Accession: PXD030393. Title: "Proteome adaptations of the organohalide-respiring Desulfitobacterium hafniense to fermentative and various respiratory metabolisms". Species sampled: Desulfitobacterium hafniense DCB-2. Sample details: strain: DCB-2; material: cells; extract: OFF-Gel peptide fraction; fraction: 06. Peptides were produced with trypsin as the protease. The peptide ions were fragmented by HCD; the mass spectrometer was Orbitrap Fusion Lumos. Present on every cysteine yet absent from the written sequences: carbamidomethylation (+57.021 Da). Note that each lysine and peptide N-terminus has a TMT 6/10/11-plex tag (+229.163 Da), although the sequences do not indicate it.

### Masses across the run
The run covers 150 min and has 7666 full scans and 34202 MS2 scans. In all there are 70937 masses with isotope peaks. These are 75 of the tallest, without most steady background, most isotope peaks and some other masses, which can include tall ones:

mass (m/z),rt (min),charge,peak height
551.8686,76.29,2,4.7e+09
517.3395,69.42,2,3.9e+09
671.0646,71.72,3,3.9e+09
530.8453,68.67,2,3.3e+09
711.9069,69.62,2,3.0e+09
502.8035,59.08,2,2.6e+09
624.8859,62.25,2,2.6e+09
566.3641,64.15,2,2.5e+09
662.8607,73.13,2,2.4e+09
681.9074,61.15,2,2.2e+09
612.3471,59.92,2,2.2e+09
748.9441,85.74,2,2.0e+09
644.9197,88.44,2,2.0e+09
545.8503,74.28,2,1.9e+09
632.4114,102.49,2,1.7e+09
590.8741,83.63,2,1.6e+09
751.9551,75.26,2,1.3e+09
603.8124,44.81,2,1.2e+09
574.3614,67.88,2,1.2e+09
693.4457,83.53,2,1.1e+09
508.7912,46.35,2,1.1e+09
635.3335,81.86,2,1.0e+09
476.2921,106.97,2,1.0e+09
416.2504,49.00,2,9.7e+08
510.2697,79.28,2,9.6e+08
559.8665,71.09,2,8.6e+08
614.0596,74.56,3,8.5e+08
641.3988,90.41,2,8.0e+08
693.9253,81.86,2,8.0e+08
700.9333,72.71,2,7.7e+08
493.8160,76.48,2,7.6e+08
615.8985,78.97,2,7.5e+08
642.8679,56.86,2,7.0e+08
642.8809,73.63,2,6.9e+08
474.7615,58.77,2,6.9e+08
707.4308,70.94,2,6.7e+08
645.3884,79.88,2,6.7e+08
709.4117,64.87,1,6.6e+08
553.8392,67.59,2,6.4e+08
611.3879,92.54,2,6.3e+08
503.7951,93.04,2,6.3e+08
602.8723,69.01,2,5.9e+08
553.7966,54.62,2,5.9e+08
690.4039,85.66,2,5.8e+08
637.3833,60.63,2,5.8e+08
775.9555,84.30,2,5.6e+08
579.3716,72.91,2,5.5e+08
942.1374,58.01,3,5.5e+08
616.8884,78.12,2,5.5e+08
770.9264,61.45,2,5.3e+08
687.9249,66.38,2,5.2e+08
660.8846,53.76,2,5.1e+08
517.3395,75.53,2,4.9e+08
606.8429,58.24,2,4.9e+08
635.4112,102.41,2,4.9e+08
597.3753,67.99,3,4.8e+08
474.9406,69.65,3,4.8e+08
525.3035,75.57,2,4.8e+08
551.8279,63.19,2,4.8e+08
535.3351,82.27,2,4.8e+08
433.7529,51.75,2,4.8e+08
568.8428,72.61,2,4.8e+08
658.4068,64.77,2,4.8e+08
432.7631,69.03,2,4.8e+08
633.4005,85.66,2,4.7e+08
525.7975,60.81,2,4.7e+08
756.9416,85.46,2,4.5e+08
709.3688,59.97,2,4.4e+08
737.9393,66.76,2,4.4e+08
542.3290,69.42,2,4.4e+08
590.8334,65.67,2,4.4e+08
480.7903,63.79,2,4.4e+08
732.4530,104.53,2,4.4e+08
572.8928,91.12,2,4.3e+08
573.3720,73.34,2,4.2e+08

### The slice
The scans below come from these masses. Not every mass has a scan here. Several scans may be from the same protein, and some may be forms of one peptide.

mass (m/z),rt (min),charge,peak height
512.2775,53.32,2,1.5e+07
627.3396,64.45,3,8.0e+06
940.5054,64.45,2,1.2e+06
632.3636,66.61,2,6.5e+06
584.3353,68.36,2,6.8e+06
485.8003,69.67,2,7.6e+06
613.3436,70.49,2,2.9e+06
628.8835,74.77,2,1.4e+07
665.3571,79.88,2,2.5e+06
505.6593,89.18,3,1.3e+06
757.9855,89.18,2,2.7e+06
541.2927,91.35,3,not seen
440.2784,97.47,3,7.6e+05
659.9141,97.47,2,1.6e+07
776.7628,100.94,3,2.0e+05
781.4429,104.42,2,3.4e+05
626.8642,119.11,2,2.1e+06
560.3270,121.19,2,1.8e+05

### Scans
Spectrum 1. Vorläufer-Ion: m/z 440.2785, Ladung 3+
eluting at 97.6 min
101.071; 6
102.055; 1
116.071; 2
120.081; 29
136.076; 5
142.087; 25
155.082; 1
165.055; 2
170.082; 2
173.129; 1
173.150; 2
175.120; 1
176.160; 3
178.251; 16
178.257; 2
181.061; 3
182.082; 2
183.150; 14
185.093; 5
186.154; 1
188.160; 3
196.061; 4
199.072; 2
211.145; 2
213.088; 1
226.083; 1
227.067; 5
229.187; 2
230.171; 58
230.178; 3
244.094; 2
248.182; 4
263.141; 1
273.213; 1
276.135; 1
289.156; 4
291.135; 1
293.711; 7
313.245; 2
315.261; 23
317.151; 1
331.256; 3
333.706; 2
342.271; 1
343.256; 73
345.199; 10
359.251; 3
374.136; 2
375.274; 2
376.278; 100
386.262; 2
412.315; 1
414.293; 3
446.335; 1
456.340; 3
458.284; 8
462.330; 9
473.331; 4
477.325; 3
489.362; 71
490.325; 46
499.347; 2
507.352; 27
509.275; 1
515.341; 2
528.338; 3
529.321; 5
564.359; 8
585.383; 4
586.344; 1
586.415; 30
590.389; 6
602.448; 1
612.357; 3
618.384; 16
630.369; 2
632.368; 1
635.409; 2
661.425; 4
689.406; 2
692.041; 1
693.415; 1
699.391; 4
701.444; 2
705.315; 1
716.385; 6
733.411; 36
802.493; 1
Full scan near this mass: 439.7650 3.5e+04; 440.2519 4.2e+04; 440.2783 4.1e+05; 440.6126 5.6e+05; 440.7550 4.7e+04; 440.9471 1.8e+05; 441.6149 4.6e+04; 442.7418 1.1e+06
Sequences that fit: {"LFQDPLK": "almost certain"}
Interpreted peaks: 101.071 imm Q; 120.081 imm F; 183.150 internal PL-CO; 185.093 internal DP-CO; 211.145 internal PL; 213.088 internal DP; 230.171 whole tag; 244.094 internal QD; 276.135 internal FQ; 293.711 y3(2+); 315.261 a1; 343.256 b1; 359.251 y1-NH3; 376.278 y1; 462.330 a2; 489.362 y2; 490.325 b2; 586.415 y3; 590.389 a3; 618.384 b3; 701.444 y4; 716.385 b4-NH3; 733.411 b4

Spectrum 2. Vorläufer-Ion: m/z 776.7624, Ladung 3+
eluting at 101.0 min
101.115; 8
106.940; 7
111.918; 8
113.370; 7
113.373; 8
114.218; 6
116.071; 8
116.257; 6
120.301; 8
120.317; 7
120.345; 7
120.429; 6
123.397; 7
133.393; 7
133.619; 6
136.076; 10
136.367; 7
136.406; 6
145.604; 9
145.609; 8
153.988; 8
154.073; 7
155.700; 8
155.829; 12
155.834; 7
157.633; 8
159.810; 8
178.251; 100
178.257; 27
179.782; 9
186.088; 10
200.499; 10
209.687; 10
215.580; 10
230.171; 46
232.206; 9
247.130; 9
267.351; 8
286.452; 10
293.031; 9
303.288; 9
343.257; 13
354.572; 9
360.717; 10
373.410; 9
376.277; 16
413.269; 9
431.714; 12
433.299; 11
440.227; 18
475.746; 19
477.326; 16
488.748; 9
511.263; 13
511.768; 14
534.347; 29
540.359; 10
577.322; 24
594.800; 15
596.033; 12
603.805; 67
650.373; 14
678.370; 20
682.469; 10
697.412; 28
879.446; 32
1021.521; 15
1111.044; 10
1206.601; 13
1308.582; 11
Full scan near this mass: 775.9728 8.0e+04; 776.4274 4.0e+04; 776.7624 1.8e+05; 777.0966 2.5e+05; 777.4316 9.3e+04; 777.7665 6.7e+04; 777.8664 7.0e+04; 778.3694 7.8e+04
Sequences that fit: {"VYSANDAANALAVAAYGTK": "highly likely"}
Interpreted peaks: 136.076 imm Y; 230.171 whole tag; 376.277 y1; 477.326 y2; 534.347 y3; 650.373 b4; 697.412 y4; 879.446 b6; 1021.521 b8; 1206.601 b10

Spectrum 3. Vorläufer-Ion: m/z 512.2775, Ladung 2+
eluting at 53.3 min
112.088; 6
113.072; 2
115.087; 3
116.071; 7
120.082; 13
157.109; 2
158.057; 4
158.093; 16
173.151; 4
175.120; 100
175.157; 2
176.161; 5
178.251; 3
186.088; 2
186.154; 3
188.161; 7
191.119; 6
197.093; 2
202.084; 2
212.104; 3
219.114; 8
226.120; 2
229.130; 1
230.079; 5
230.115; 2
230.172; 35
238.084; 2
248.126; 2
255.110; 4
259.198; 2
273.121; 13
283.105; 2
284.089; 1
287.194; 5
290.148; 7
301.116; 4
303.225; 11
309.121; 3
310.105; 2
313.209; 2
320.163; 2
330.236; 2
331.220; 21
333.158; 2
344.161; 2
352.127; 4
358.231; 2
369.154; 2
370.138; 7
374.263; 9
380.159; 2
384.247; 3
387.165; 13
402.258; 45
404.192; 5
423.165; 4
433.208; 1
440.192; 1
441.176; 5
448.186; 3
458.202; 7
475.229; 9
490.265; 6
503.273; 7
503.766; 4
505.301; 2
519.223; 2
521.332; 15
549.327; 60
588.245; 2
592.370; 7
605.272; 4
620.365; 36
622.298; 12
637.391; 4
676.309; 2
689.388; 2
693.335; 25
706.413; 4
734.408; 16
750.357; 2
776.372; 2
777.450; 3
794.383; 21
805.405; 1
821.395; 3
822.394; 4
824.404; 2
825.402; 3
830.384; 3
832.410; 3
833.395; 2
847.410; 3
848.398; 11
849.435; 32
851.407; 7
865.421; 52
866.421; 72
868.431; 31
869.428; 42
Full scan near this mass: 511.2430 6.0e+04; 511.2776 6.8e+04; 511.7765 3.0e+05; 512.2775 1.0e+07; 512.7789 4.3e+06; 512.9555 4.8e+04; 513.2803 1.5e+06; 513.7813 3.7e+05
Sequences that fit: {"TAFANDR": "almost certain"}
Interpreted peaks: 112.088 imm R-NH3; 120.082 imm F; 157.109 y1-H2O; 158.093 y1-NH3; 175.120 y1; 186.088 internal AN; 191.119 internal AF-CO; 202.084 internal ND-CO; 219.114 internal AF; 230.079 internal ND; 230.172 whole tag; 273.121 y2-NH3; 290.148 y2; 301.116 internal AND; 303.225 a1; 331.220 b1; 333.158 internal FAN; 374.263 a2; 384.247 b2-H2O; 387.165 y3-NH3; 402.258 b2; 404.192 y3; 448.186 internal FAND; 458.202 y4-NH3; 475.229 y4; 503.273 prec-H2O(2+); 503.766 prec-NH3(2+); 521.332 a3; 549.327 b3; 592.370 a4; 605.272 y5-NH3; 620.365 b4; 622.298 y5; 676.309 y6-NH3; 693.335 y6; 706.413 a5; 734.408 b5; 832.410 b6-NH3; 849.435 b6

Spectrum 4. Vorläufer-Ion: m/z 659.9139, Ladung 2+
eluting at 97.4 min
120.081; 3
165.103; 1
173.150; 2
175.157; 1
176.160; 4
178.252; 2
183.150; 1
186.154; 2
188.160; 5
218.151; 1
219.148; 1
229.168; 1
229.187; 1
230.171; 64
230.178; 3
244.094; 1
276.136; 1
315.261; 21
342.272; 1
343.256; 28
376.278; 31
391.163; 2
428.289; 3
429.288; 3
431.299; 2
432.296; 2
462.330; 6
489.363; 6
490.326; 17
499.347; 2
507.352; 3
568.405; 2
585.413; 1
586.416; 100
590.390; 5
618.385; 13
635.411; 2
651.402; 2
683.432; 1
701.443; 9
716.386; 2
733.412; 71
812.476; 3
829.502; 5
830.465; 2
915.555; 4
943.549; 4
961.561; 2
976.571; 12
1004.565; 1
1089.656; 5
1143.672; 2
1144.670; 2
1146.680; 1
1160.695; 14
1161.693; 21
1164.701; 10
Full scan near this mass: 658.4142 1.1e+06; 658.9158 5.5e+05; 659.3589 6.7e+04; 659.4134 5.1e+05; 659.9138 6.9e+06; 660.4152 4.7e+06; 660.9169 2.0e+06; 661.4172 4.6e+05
Same neutral mass as scan 1, at another charge and at about the same time. The peaks in common include scan 1's b1, b2, b3, b4, y1, y2, y3 and y4.
Sequences that fit: {"LFQDPLK": "almost certain"}
Interpreted peaks: 120.081 imm F; 230.171 whole tag; 244.094 internal QD; 276.136 internal FQ; 315.261 a1; 343.256 b1; 376.278 y1; 391.163 internal FQD; 462.330 a2; 489.363 y2; 490.326 b2; 568.405 y3-H2O; 586.416 y3; 590.390 a3; 618.385 b3; 651.402 prec-NH3(2+); 683.432 y4-H2O; 701.443 y4; 716.386 b4-NH3; 733.412 b4; 812.476 y5-NH3; 829.502 y5; 830.465 b5; 915.555 a6; 943.549 b6; 976.571 y6

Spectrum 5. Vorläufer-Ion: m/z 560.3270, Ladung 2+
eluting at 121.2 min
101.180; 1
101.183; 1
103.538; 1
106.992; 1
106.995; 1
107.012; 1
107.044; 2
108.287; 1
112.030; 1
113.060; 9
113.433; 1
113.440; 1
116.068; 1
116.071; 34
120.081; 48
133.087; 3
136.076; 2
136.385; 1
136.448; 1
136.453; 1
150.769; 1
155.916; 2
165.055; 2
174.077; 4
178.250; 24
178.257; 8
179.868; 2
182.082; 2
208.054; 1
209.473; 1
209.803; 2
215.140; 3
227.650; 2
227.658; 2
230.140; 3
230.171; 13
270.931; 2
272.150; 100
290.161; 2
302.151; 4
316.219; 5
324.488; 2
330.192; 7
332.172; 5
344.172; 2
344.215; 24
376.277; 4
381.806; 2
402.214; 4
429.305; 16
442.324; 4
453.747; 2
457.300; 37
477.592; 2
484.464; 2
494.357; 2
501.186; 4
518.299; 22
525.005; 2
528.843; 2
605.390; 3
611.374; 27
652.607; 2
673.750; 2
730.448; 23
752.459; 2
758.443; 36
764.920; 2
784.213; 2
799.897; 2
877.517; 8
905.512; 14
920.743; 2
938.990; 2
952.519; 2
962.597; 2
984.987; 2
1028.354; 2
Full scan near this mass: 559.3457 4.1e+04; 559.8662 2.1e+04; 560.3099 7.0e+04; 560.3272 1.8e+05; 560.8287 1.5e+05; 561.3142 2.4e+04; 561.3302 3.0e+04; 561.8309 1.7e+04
Sequences that fit: {"NIPGFFVP": "almost certain"}
Interpreted peaks: 116.071 y1; 120.081 imm F; 215.140 y2; 230.171 whole tag; 302.151 internal PGF; 316.219 a1; 344.215 b1; 429.305 a2; 457.300 b2; 611.374 b4; 730.448 a5; 758.443 b5; 877.517 a6; 905.512 b6

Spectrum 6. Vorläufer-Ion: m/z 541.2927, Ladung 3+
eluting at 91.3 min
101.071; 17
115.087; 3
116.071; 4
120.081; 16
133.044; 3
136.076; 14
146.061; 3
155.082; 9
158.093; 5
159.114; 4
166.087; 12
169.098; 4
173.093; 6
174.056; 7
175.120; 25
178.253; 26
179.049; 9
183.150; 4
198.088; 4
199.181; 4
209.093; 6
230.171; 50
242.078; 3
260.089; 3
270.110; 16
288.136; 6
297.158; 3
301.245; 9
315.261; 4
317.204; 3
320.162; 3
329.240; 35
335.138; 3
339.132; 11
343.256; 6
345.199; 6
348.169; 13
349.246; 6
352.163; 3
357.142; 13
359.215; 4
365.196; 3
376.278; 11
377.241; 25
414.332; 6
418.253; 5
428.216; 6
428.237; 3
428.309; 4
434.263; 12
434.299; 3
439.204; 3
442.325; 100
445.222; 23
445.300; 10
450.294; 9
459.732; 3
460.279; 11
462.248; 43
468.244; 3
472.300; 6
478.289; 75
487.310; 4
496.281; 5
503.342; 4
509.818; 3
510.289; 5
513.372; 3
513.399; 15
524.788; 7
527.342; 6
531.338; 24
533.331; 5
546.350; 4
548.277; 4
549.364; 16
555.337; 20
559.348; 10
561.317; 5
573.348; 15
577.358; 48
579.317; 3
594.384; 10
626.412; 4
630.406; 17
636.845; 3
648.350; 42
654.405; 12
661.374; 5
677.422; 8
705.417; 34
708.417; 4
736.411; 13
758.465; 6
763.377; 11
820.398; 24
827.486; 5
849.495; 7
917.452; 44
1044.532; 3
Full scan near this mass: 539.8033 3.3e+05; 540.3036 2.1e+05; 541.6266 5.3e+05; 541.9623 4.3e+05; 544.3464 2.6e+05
Sequences that fit: {"FTVQPGDSVPW(kyn)R": "highly likely"}
Interpreted peaks: 101.071 imm Q; 120.081 imm F; 155.082 internal PG; 158.093 y1-NH3; 175.120 y1; 230.171 whole tag; 242.078 internal GDS-H2O; 260.089 internal GDS; 270.110 internal PGD; 288.136 internal PW(kyn); 348.169 y2-NH3; 349.246 a1; 357.142 internal PGDS; 365.196 y2; 377.241 b1; 445.222 y3-NH3; 450.294 a2; 460.279 b2-H2O; 462.248 y3; 478.289 b2; 549.364 a3; 559.348 b3-H2O; 561.317 y4; 577.358 b3; 648.350 y5; 677.422 a4; 705.417 b4; 763.377 y6; 820.398 y7; 917.452 y8; 1044.532 b8-NH3

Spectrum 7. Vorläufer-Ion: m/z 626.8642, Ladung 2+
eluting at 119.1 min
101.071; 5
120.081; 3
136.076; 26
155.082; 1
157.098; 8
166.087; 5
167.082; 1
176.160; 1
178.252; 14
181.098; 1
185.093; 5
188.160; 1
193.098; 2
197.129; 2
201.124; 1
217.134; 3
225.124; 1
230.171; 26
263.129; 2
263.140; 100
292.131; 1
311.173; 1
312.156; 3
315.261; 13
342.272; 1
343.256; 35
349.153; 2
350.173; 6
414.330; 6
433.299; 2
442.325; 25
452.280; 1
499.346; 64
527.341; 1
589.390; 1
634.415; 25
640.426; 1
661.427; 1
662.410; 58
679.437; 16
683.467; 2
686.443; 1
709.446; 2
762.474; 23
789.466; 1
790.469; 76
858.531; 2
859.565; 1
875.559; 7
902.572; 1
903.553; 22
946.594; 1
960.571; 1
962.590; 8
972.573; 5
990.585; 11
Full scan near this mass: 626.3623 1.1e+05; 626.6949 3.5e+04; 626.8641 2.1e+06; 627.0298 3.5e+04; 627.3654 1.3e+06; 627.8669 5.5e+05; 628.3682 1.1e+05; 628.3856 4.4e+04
Sequences that fit: {"LVGYQLSPF": "almost certain"}
Interpreted peaks: 101.071 imm Q; 120.081 imm F; 136.076 imm Y; 157.098 internal VG; 166.087 y1; 167.082 internal SP-H2O; 185.093 internal SP; 201.124 internal LS; 230.171 whole tag; 263.140 y2; 292.131 internal YQ; 315.261 a1; 343.256 b1; 349.153 internal GYQ; 350.173 y3; 414.330 a2; 442.325 b2; 499.346 b3; 634.415 a4; 662.410 b4; 762.474 a5; 790.469 b5; 875.559 a6; 903.553 b6; 962.590 a7; 972.573 b7-H2O; 990.585 b7

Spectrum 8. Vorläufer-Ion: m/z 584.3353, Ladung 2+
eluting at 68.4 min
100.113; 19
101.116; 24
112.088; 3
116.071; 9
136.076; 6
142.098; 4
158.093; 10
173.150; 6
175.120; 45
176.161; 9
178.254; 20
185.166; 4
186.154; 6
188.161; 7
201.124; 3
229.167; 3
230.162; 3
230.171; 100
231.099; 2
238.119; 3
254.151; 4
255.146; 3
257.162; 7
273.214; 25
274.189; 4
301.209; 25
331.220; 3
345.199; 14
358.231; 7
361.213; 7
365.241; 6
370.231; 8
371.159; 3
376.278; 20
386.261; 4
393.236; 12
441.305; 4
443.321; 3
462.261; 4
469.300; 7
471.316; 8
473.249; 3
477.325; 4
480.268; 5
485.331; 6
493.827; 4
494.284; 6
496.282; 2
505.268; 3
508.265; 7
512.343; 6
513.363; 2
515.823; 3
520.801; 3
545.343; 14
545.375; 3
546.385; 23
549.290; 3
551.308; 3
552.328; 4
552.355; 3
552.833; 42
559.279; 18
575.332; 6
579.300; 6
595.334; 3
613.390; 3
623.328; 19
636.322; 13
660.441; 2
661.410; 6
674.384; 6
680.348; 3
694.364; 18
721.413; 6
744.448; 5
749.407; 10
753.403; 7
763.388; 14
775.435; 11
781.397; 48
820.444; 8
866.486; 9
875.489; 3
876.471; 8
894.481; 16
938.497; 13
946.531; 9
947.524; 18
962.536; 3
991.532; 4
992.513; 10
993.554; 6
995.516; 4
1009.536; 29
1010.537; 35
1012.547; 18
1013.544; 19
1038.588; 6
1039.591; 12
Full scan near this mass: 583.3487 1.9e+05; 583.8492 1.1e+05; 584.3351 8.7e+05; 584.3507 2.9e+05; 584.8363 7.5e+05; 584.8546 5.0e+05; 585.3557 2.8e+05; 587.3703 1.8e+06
Sequences that fit: {"YTEASLVR": "almost certain"}
Interpreted peaks: 112.088 imm R-NH3; 136.076 imm Y; 158.093 y1-NH3; 175.120 y1; 230.171 whole tag; 257.162 y2-NH3; 274.189 y2; 365.241 a1; 393.236 b1; 494.284 b2; 545.343 y5; 575.332 prec-H2O(2+); 595.334 a3; 623.328 b3; 674.384 y6; 694.364 b4; 753.403 a5; 763.388 b5-H2O; 775.435 y7; 781.397 b5; 866.486 a6; 876.471 b6-H2O; 894.481 b6; 993.554 b7

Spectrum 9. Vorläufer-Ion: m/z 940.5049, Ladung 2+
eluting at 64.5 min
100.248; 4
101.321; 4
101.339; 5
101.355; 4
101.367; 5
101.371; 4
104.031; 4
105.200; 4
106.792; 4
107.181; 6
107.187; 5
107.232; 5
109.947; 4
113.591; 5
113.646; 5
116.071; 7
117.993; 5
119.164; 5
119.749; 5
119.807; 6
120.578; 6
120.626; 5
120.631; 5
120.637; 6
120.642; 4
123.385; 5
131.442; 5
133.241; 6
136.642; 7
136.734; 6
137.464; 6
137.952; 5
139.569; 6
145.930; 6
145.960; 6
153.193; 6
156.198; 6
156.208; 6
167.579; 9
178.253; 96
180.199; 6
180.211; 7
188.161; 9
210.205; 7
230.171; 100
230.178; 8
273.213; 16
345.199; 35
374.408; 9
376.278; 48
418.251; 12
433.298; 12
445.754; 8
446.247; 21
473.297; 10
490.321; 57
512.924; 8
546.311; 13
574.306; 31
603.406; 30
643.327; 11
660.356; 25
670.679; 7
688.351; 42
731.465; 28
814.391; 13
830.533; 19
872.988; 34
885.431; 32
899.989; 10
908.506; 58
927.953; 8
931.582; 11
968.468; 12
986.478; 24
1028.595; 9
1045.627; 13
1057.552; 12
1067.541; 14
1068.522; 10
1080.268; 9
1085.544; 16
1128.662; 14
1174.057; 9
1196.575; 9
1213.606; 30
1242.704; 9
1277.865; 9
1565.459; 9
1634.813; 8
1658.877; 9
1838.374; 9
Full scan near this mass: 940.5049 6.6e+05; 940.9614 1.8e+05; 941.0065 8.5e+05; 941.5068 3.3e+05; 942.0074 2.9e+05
Sequences that fit: {"DTQNM(ox)NTVQINK": "almost certain"}
Interpreted peaks: 230.171 whole tag; 345.199 b1; 376.278 y1; 418.251 a2; 446.247 b2; 473.297 y2-NH3; 490.321 y2; 546.311 a3; 574.306 b3; 603.406 y3; 660.356 a4; 688.351 b4; 731.465 y4; 830.533 y5; 885.431 b6-CH4SO; 908.506 prec-CH4SO(2+); 931.582 y6; 986.478 b7-CH4SO; 1028.595 y7-NH3; 1045.627 y7; 1085.544 b8-CH4SO; 1128.662 y8-CH4SO; 1213.606 b9-CH4SO; 1242.704 y9-CH4SO

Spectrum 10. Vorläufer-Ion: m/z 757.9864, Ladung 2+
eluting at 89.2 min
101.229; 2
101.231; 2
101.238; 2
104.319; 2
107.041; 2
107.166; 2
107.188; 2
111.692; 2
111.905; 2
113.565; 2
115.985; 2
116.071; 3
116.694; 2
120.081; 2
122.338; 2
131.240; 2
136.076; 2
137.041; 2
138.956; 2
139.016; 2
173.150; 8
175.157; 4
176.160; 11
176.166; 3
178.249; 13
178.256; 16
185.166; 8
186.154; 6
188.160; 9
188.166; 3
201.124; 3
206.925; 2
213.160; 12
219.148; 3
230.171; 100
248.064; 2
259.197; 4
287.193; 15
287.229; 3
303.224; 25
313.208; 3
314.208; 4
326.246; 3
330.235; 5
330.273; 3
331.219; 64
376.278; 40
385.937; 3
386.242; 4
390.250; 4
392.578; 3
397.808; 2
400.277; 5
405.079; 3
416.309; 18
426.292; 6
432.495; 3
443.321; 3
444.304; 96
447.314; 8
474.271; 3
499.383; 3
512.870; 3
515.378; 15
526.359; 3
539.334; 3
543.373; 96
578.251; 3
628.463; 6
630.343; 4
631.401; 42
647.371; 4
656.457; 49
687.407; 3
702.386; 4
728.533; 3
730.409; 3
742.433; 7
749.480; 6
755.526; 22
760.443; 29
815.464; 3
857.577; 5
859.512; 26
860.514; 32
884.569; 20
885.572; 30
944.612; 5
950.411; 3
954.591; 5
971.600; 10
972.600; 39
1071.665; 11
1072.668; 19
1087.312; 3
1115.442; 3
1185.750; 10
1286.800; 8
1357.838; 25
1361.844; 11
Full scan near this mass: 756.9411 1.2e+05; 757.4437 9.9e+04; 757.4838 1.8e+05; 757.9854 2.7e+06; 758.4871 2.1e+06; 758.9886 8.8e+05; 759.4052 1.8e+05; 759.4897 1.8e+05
Sequences that fit: {"TLVIVESPAK": "almost certain"}
Interpreted peaks: 185.166 internal LV-CO; 213.160 internal LV; 230.171 whole tag; 303.224 a1; 326.246 internal LVI; 331.219 b1; 376.278 y1; 416.309 a2; 426.292 b2-H2O; 444.304 b2; 447.314 y2; 515.378 a3; 526.359 y3-H2O; 543.373 b3; 628.463 a4; 631.401 y4; 656.457 b4; 742.433 y5-H2O; 755.526 b5; 760.443 y5; 859.512 y6; 884.569 b6; 954.591 y7-H2O; 971.600 b7; 972.600 y7; 1071.665 y8

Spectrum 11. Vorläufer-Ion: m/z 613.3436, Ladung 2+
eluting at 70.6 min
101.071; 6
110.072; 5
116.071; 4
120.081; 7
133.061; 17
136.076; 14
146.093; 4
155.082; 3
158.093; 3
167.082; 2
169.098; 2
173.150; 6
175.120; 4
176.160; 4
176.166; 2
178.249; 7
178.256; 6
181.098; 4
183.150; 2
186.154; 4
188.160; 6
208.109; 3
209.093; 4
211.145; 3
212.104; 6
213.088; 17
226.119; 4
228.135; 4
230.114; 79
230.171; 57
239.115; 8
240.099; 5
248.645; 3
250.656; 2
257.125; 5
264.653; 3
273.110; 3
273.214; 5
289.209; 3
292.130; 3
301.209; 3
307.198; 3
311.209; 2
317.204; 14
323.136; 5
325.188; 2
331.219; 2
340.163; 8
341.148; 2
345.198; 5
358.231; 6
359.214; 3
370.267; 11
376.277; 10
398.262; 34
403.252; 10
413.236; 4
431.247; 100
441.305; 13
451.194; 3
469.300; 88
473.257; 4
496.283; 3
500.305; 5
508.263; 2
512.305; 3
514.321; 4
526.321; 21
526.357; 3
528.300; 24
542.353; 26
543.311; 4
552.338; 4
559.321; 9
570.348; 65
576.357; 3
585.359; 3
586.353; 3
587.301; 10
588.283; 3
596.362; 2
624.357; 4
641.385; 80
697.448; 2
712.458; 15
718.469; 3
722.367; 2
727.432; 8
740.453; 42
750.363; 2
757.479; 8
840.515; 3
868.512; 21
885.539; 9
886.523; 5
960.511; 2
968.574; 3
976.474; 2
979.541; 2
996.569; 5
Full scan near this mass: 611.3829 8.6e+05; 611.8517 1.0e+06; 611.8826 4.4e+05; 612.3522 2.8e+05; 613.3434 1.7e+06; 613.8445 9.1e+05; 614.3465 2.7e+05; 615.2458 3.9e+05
Sequences that fit: {"SNPLVQQPN": "almost certain"}
Interpreted peaks: 101.071 imm Q; 133.061 y1; 212.104 y2-H2O; 213.088 y2-NH3; 230.114 y2; 230.171 whole tag; 289.209 a1; 317.204 b1; 325.188 internal NPL; 340.163 y3-H2O; 341.148 y3-NH3; 403.252 a2; 413.236 b2-H2O; 431.247 b2; 500.305 a3; 528.300 b3; 624.357 b4-NH3; 641.385 b4; 712.458 a5; 740.453 b5; 840.515 a6; 868.512 b6; 968.574 a7; 979.541 b7-NH3; 996.569 b7

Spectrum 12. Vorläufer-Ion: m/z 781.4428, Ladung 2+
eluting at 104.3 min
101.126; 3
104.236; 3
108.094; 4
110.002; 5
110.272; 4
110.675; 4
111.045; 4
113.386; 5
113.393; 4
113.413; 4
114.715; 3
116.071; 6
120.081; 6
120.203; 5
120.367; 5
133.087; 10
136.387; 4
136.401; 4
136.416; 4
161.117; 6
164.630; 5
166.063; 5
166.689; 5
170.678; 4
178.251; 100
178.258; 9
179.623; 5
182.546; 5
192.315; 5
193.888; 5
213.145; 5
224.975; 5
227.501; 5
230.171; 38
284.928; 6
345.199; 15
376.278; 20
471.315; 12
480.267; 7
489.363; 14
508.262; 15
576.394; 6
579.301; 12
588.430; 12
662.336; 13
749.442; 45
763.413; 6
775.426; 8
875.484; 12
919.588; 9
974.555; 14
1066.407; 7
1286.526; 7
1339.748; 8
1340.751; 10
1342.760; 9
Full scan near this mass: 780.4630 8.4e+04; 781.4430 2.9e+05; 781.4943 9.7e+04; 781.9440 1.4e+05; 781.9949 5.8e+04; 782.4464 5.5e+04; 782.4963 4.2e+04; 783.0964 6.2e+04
Sequences that fit: {"DYAM(ox)LFSIK": "more likely than not"}
Interpreted peaks: 120.081 imm F; 230.171 whole tag; 345.199 b1; 376.278 y1; 480.267 a2; 489.363 y2; 508.262 b2; 576.394 y3; 579.301 b3; 662.336 b4-CH4SO; 749.442 prec-CH4SO(2+); 775.426 b5-CH4SO; 919.588 y6-CH4SO

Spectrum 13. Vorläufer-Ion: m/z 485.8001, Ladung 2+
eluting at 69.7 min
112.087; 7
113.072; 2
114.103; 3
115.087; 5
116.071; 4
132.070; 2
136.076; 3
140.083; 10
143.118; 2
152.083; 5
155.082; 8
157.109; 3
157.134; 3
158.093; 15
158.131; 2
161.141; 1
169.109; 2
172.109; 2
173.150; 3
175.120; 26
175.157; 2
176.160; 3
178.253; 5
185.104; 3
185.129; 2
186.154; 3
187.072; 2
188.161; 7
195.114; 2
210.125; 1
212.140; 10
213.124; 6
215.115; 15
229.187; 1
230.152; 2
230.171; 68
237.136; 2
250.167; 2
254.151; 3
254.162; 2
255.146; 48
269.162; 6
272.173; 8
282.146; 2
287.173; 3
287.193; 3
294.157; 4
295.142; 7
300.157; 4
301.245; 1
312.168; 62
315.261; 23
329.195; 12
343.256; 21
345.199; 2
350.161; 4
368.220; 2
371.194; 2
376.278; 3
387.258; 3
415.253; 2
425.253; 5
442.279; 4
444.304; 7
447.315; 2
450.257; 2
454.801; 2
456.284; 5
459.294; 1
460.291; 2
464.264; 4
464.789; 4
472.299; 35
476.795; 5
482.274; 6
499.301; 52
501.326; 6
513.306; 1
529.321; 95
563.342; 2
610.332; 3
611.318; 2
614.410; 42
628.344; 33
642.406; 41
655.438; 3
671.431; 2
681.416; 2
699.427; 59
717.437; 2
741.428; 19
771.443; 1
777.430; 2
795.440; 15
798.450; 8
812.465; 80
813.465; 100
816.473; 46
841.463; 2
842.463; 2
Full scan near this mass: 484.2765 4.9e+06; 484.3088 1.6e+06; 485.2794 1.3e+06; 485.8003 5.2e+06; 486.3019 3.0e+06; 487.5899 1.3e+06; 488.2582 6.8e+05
Sequences that fit: {"IEGIGPR": "almost certain"}
Interpreted peaks: 112.087 imm R-NH3; 155.082 internal GP; 157.109 y1-H2O; 158.093 y1-NH3; 175.120 y1; 187.072 internal EG; 230.171 whole tag; 254.162 y2-H2O; 255.146 y2-NH3; 272.173 y2; 282.146 internal EGI-H2O; 300.157 internal EGI; 312.168 y3-NH3; 315.261 a1; 329.195 y3; 343.256 b1; 425.253 y4-NH3; 442.279 y4; 444.304 a2; 472.299 b2; 476.795 prec-H2O(2+); 482.274 y5-NH3; 499.301 y5; 501.326 a3; 529.321 b3; 610.332 y6-H2O; 611.318 y6-NH3; 614.410 a4; 628.344 y6; 642.406 b4; 671.431 a5; 681.416 b5-H2O; 699.427 b5

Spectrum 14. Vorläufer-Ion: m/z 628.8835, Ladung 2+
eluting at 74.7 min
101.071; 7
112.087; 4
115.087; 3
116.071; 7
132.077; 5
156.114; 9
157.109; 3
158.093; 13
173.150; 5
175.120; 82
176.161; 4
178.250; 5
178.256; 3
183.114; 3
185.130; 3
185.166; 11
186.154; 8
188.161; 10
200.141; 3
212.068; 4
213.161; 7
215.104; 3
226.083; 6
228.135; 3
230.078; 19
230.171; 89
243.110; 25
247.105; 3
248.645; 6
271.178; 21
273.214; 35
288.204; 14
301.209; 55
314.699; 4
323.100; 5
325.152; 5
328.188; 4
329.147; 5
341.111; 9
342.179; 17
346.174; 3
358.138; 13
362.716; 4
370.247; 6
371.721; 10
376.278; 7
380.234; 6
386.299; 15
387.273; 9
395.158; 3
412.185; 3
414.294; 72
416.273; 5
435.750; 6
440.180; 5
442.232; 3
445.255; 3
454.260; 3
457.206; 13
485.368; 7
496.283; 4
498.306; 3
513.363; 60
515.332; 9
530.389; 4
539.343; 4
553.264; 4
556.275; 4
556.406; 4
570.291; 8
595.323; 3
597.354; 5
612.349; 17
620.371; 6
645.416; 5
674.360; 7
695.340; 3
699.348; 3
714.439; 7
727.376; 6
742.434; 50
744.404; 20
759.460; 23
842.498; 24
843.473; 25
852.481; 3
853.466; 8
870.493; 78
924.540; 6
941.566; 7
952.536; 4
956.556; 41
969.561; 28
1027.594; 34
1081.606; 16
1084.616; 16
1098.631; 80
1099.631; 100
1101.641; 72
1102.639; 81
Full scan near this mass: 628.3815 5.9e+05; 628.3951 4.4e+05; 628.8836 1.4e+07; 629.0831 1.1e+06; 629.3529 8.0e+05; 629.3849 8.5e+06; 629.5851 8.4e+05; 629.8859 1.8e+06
Sequences that fit: {"ALVDNQVIR": "almost certain"}
Interpreted peaks: 101.071 imm Q; 112.087 imm R-NH3; 157.109 y1-H2O; 158.093 y1-NH3; 175.120 y1; 185.166 internal LV-CO; 200.141 internal QV-CO; 213.161 internal LV; 215.104 internal VD; 228.135 internal QV; 230.078 internal DN; 230.171 whole tag; 243.110 internal NQ; 271.178 y2-NH3; 273.214 a1; 288.204 y2; 301.209 b1; 328.188 internal LVD; 329.147 internal VDN; 342.179 internal NQV; 358.138 internal DNQ; 370.247 y3-NH3; 386.299 a2; 387.273 y3; 414.294 b2; 442.232 internal LVDN; 457.206 internal VDNQ; 485.368 a3; 498.306 y4-NH3; 513.363 b3; 515.332 y4; 612.349 y5-NH3; 620.371 prec-NH3(2+); 714.439 a5; 727.376 y6-NH3; 742.434 b5; 744.404 y6; 842.498 a6; 843.473 y7; 852.481 b6-H2O; 853.466 b6-NH3; 870.493 b6; 941.566 a7; 952.536 b7-NH3; 956.556 y8; 969.561 b7

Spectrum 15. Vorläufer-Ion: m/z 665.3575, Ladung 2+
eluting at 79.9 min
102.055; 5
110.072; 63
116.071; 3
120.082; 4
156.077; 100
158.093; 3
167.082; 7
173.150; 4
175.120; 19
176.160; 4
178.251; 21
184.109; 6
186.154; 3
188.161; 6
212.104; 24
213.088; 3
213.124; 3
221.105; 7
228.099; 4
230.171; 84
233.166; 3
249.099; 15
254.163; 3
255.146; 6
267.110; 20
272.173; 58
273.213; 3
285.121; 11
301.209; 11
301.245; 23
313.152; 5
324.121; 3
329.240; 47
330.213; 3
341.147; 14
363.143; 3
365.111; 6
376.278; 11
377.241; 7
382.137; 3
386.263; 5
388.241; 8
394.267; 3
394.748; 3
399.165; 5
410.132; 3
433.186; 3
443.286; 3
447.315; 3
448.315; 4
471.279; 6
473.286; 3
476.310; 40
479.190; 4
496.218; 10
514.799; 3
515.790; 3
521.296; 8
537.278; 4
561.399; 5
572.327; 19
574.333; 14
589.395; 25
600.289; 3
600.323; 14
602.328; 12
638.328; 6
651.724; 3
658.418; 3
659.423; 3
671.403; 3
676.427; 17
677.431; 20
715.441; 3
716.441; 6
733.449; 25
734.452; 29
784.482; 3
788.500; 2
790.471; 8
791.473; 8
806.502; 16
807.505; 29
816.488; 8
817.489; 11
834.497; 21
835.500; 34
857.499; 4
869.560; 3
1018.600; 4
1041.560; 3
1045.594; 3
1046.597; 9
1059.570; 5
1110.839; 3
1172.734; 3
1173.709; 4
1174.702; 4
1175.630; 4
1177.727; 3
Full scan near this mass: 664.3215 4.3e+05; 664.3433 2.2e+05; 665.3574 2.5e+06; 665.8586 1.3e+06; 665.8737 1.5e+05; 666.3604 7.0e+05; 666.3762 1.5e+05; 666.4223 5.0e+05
Sequences that fit: {"VFLSGTPNEH": "almost certain"}
Interpreted peaks: 102.055 imm E; 110.072 imm H; 120.082 imm F; 156.077 y1; 230.171 whole tag; 267.110 y2-H2O; 285.121 y2; 301.245 a1; 313.152 internal TPN; 329.240 b1; 341.147 internal PNE; 382.137 y3-NH3; 399.165 y3; 448.315 a2; 476.310 b2; 479.190 y4-NH3; 496.218 y4; 561.399 a3; 589.395 b3; 658.418 b4-H2O; 676.427 b4; 715.441 b5-H2O; 733.449 b5; 806.502 a6; 816.488 b6-H2O; 834.497 b6; 1045.594 b8

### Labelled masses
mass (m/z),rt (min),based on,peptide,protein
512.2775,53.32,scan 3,TAFANDR,ABC transporter related (B8FR70)
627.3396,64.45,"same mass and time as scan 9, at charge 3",DTQNM(ox)NTVQINK,ABC transporter related (B8G0I1)
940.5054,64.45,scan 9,DTQNM(ox)NTVQINK,ABC transporter related (B8G0I1)
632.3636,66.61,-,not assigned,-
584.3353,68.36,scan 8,YTEASLVR,topA
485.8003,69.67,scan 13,IEGIGPR,mnmG
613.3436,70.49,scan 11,SNPLVQQPN,Trimethylamine-N-oxide reductase (Cytochrome c) (B8G0H6)
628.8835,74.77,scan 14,ALVDNQVIR,siroheme decarboxylase (B8G2L7)
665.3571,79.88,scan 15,VFLSGTPNEH,ABC transporter related (B8FR70)
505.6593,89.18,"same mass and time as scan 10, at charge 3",TLVIVESPAK,topA
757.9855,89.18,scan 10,TLVIVESPAK,topA
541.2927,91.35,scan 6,FTVQPGDSVPW(kyn)R,mnmG
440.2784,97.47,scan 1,LFQDPLK,ABC transporter related (B8FR70)
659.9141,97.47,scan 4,LFQDPLK,ABC transporter related (B8FR70)
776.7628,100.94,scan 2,VYSANDAANALAVAAYGTK,Serine-type D-Ala-D-Ala carboxypeptidase (B8FWD0)
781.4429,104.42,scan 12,DYAM(ox)LFSIK (uncertain),"siroheme decarboxylase (B8G2L7), if the peptide is right"
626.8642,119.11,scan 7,LVGYQLSPF,topA
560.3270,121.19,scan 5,NIPGFFVP,Serine-type D-Ala-D-Ala carboxypeptidase (B8FWD0)

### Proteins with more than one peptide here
- Scans 1, 3, 4 and 15: 3 peptides of ABC transporter related (Dhaf_1945, B8FR70). These scans cover residues 10-19, 85-91 and 254-260 of its 264 residues.
- Scans 2 and 5: 2 peptides of Serine-type D-Ala-D-Ala carboxypeptidase (Dhaf_2716, B8FWD0). These scans cover residues 168-186 and 345-352 of its 352 residues.
- Scans 6 and 13: 2 peptides of tRNA uridine 5-carboxymethylaminomethyl modification enzyme MnmG (mnmG, B8G0L2). These scans cover residues 216-227 and 275-281 of its 637 residues.
- Scans 7, 8 and 10: 3 peptides of DNA topoisomerase 1 (topA, B8FRH3). These scans cover residues 4-13, 145-153 and 461-468 of its 696 residues.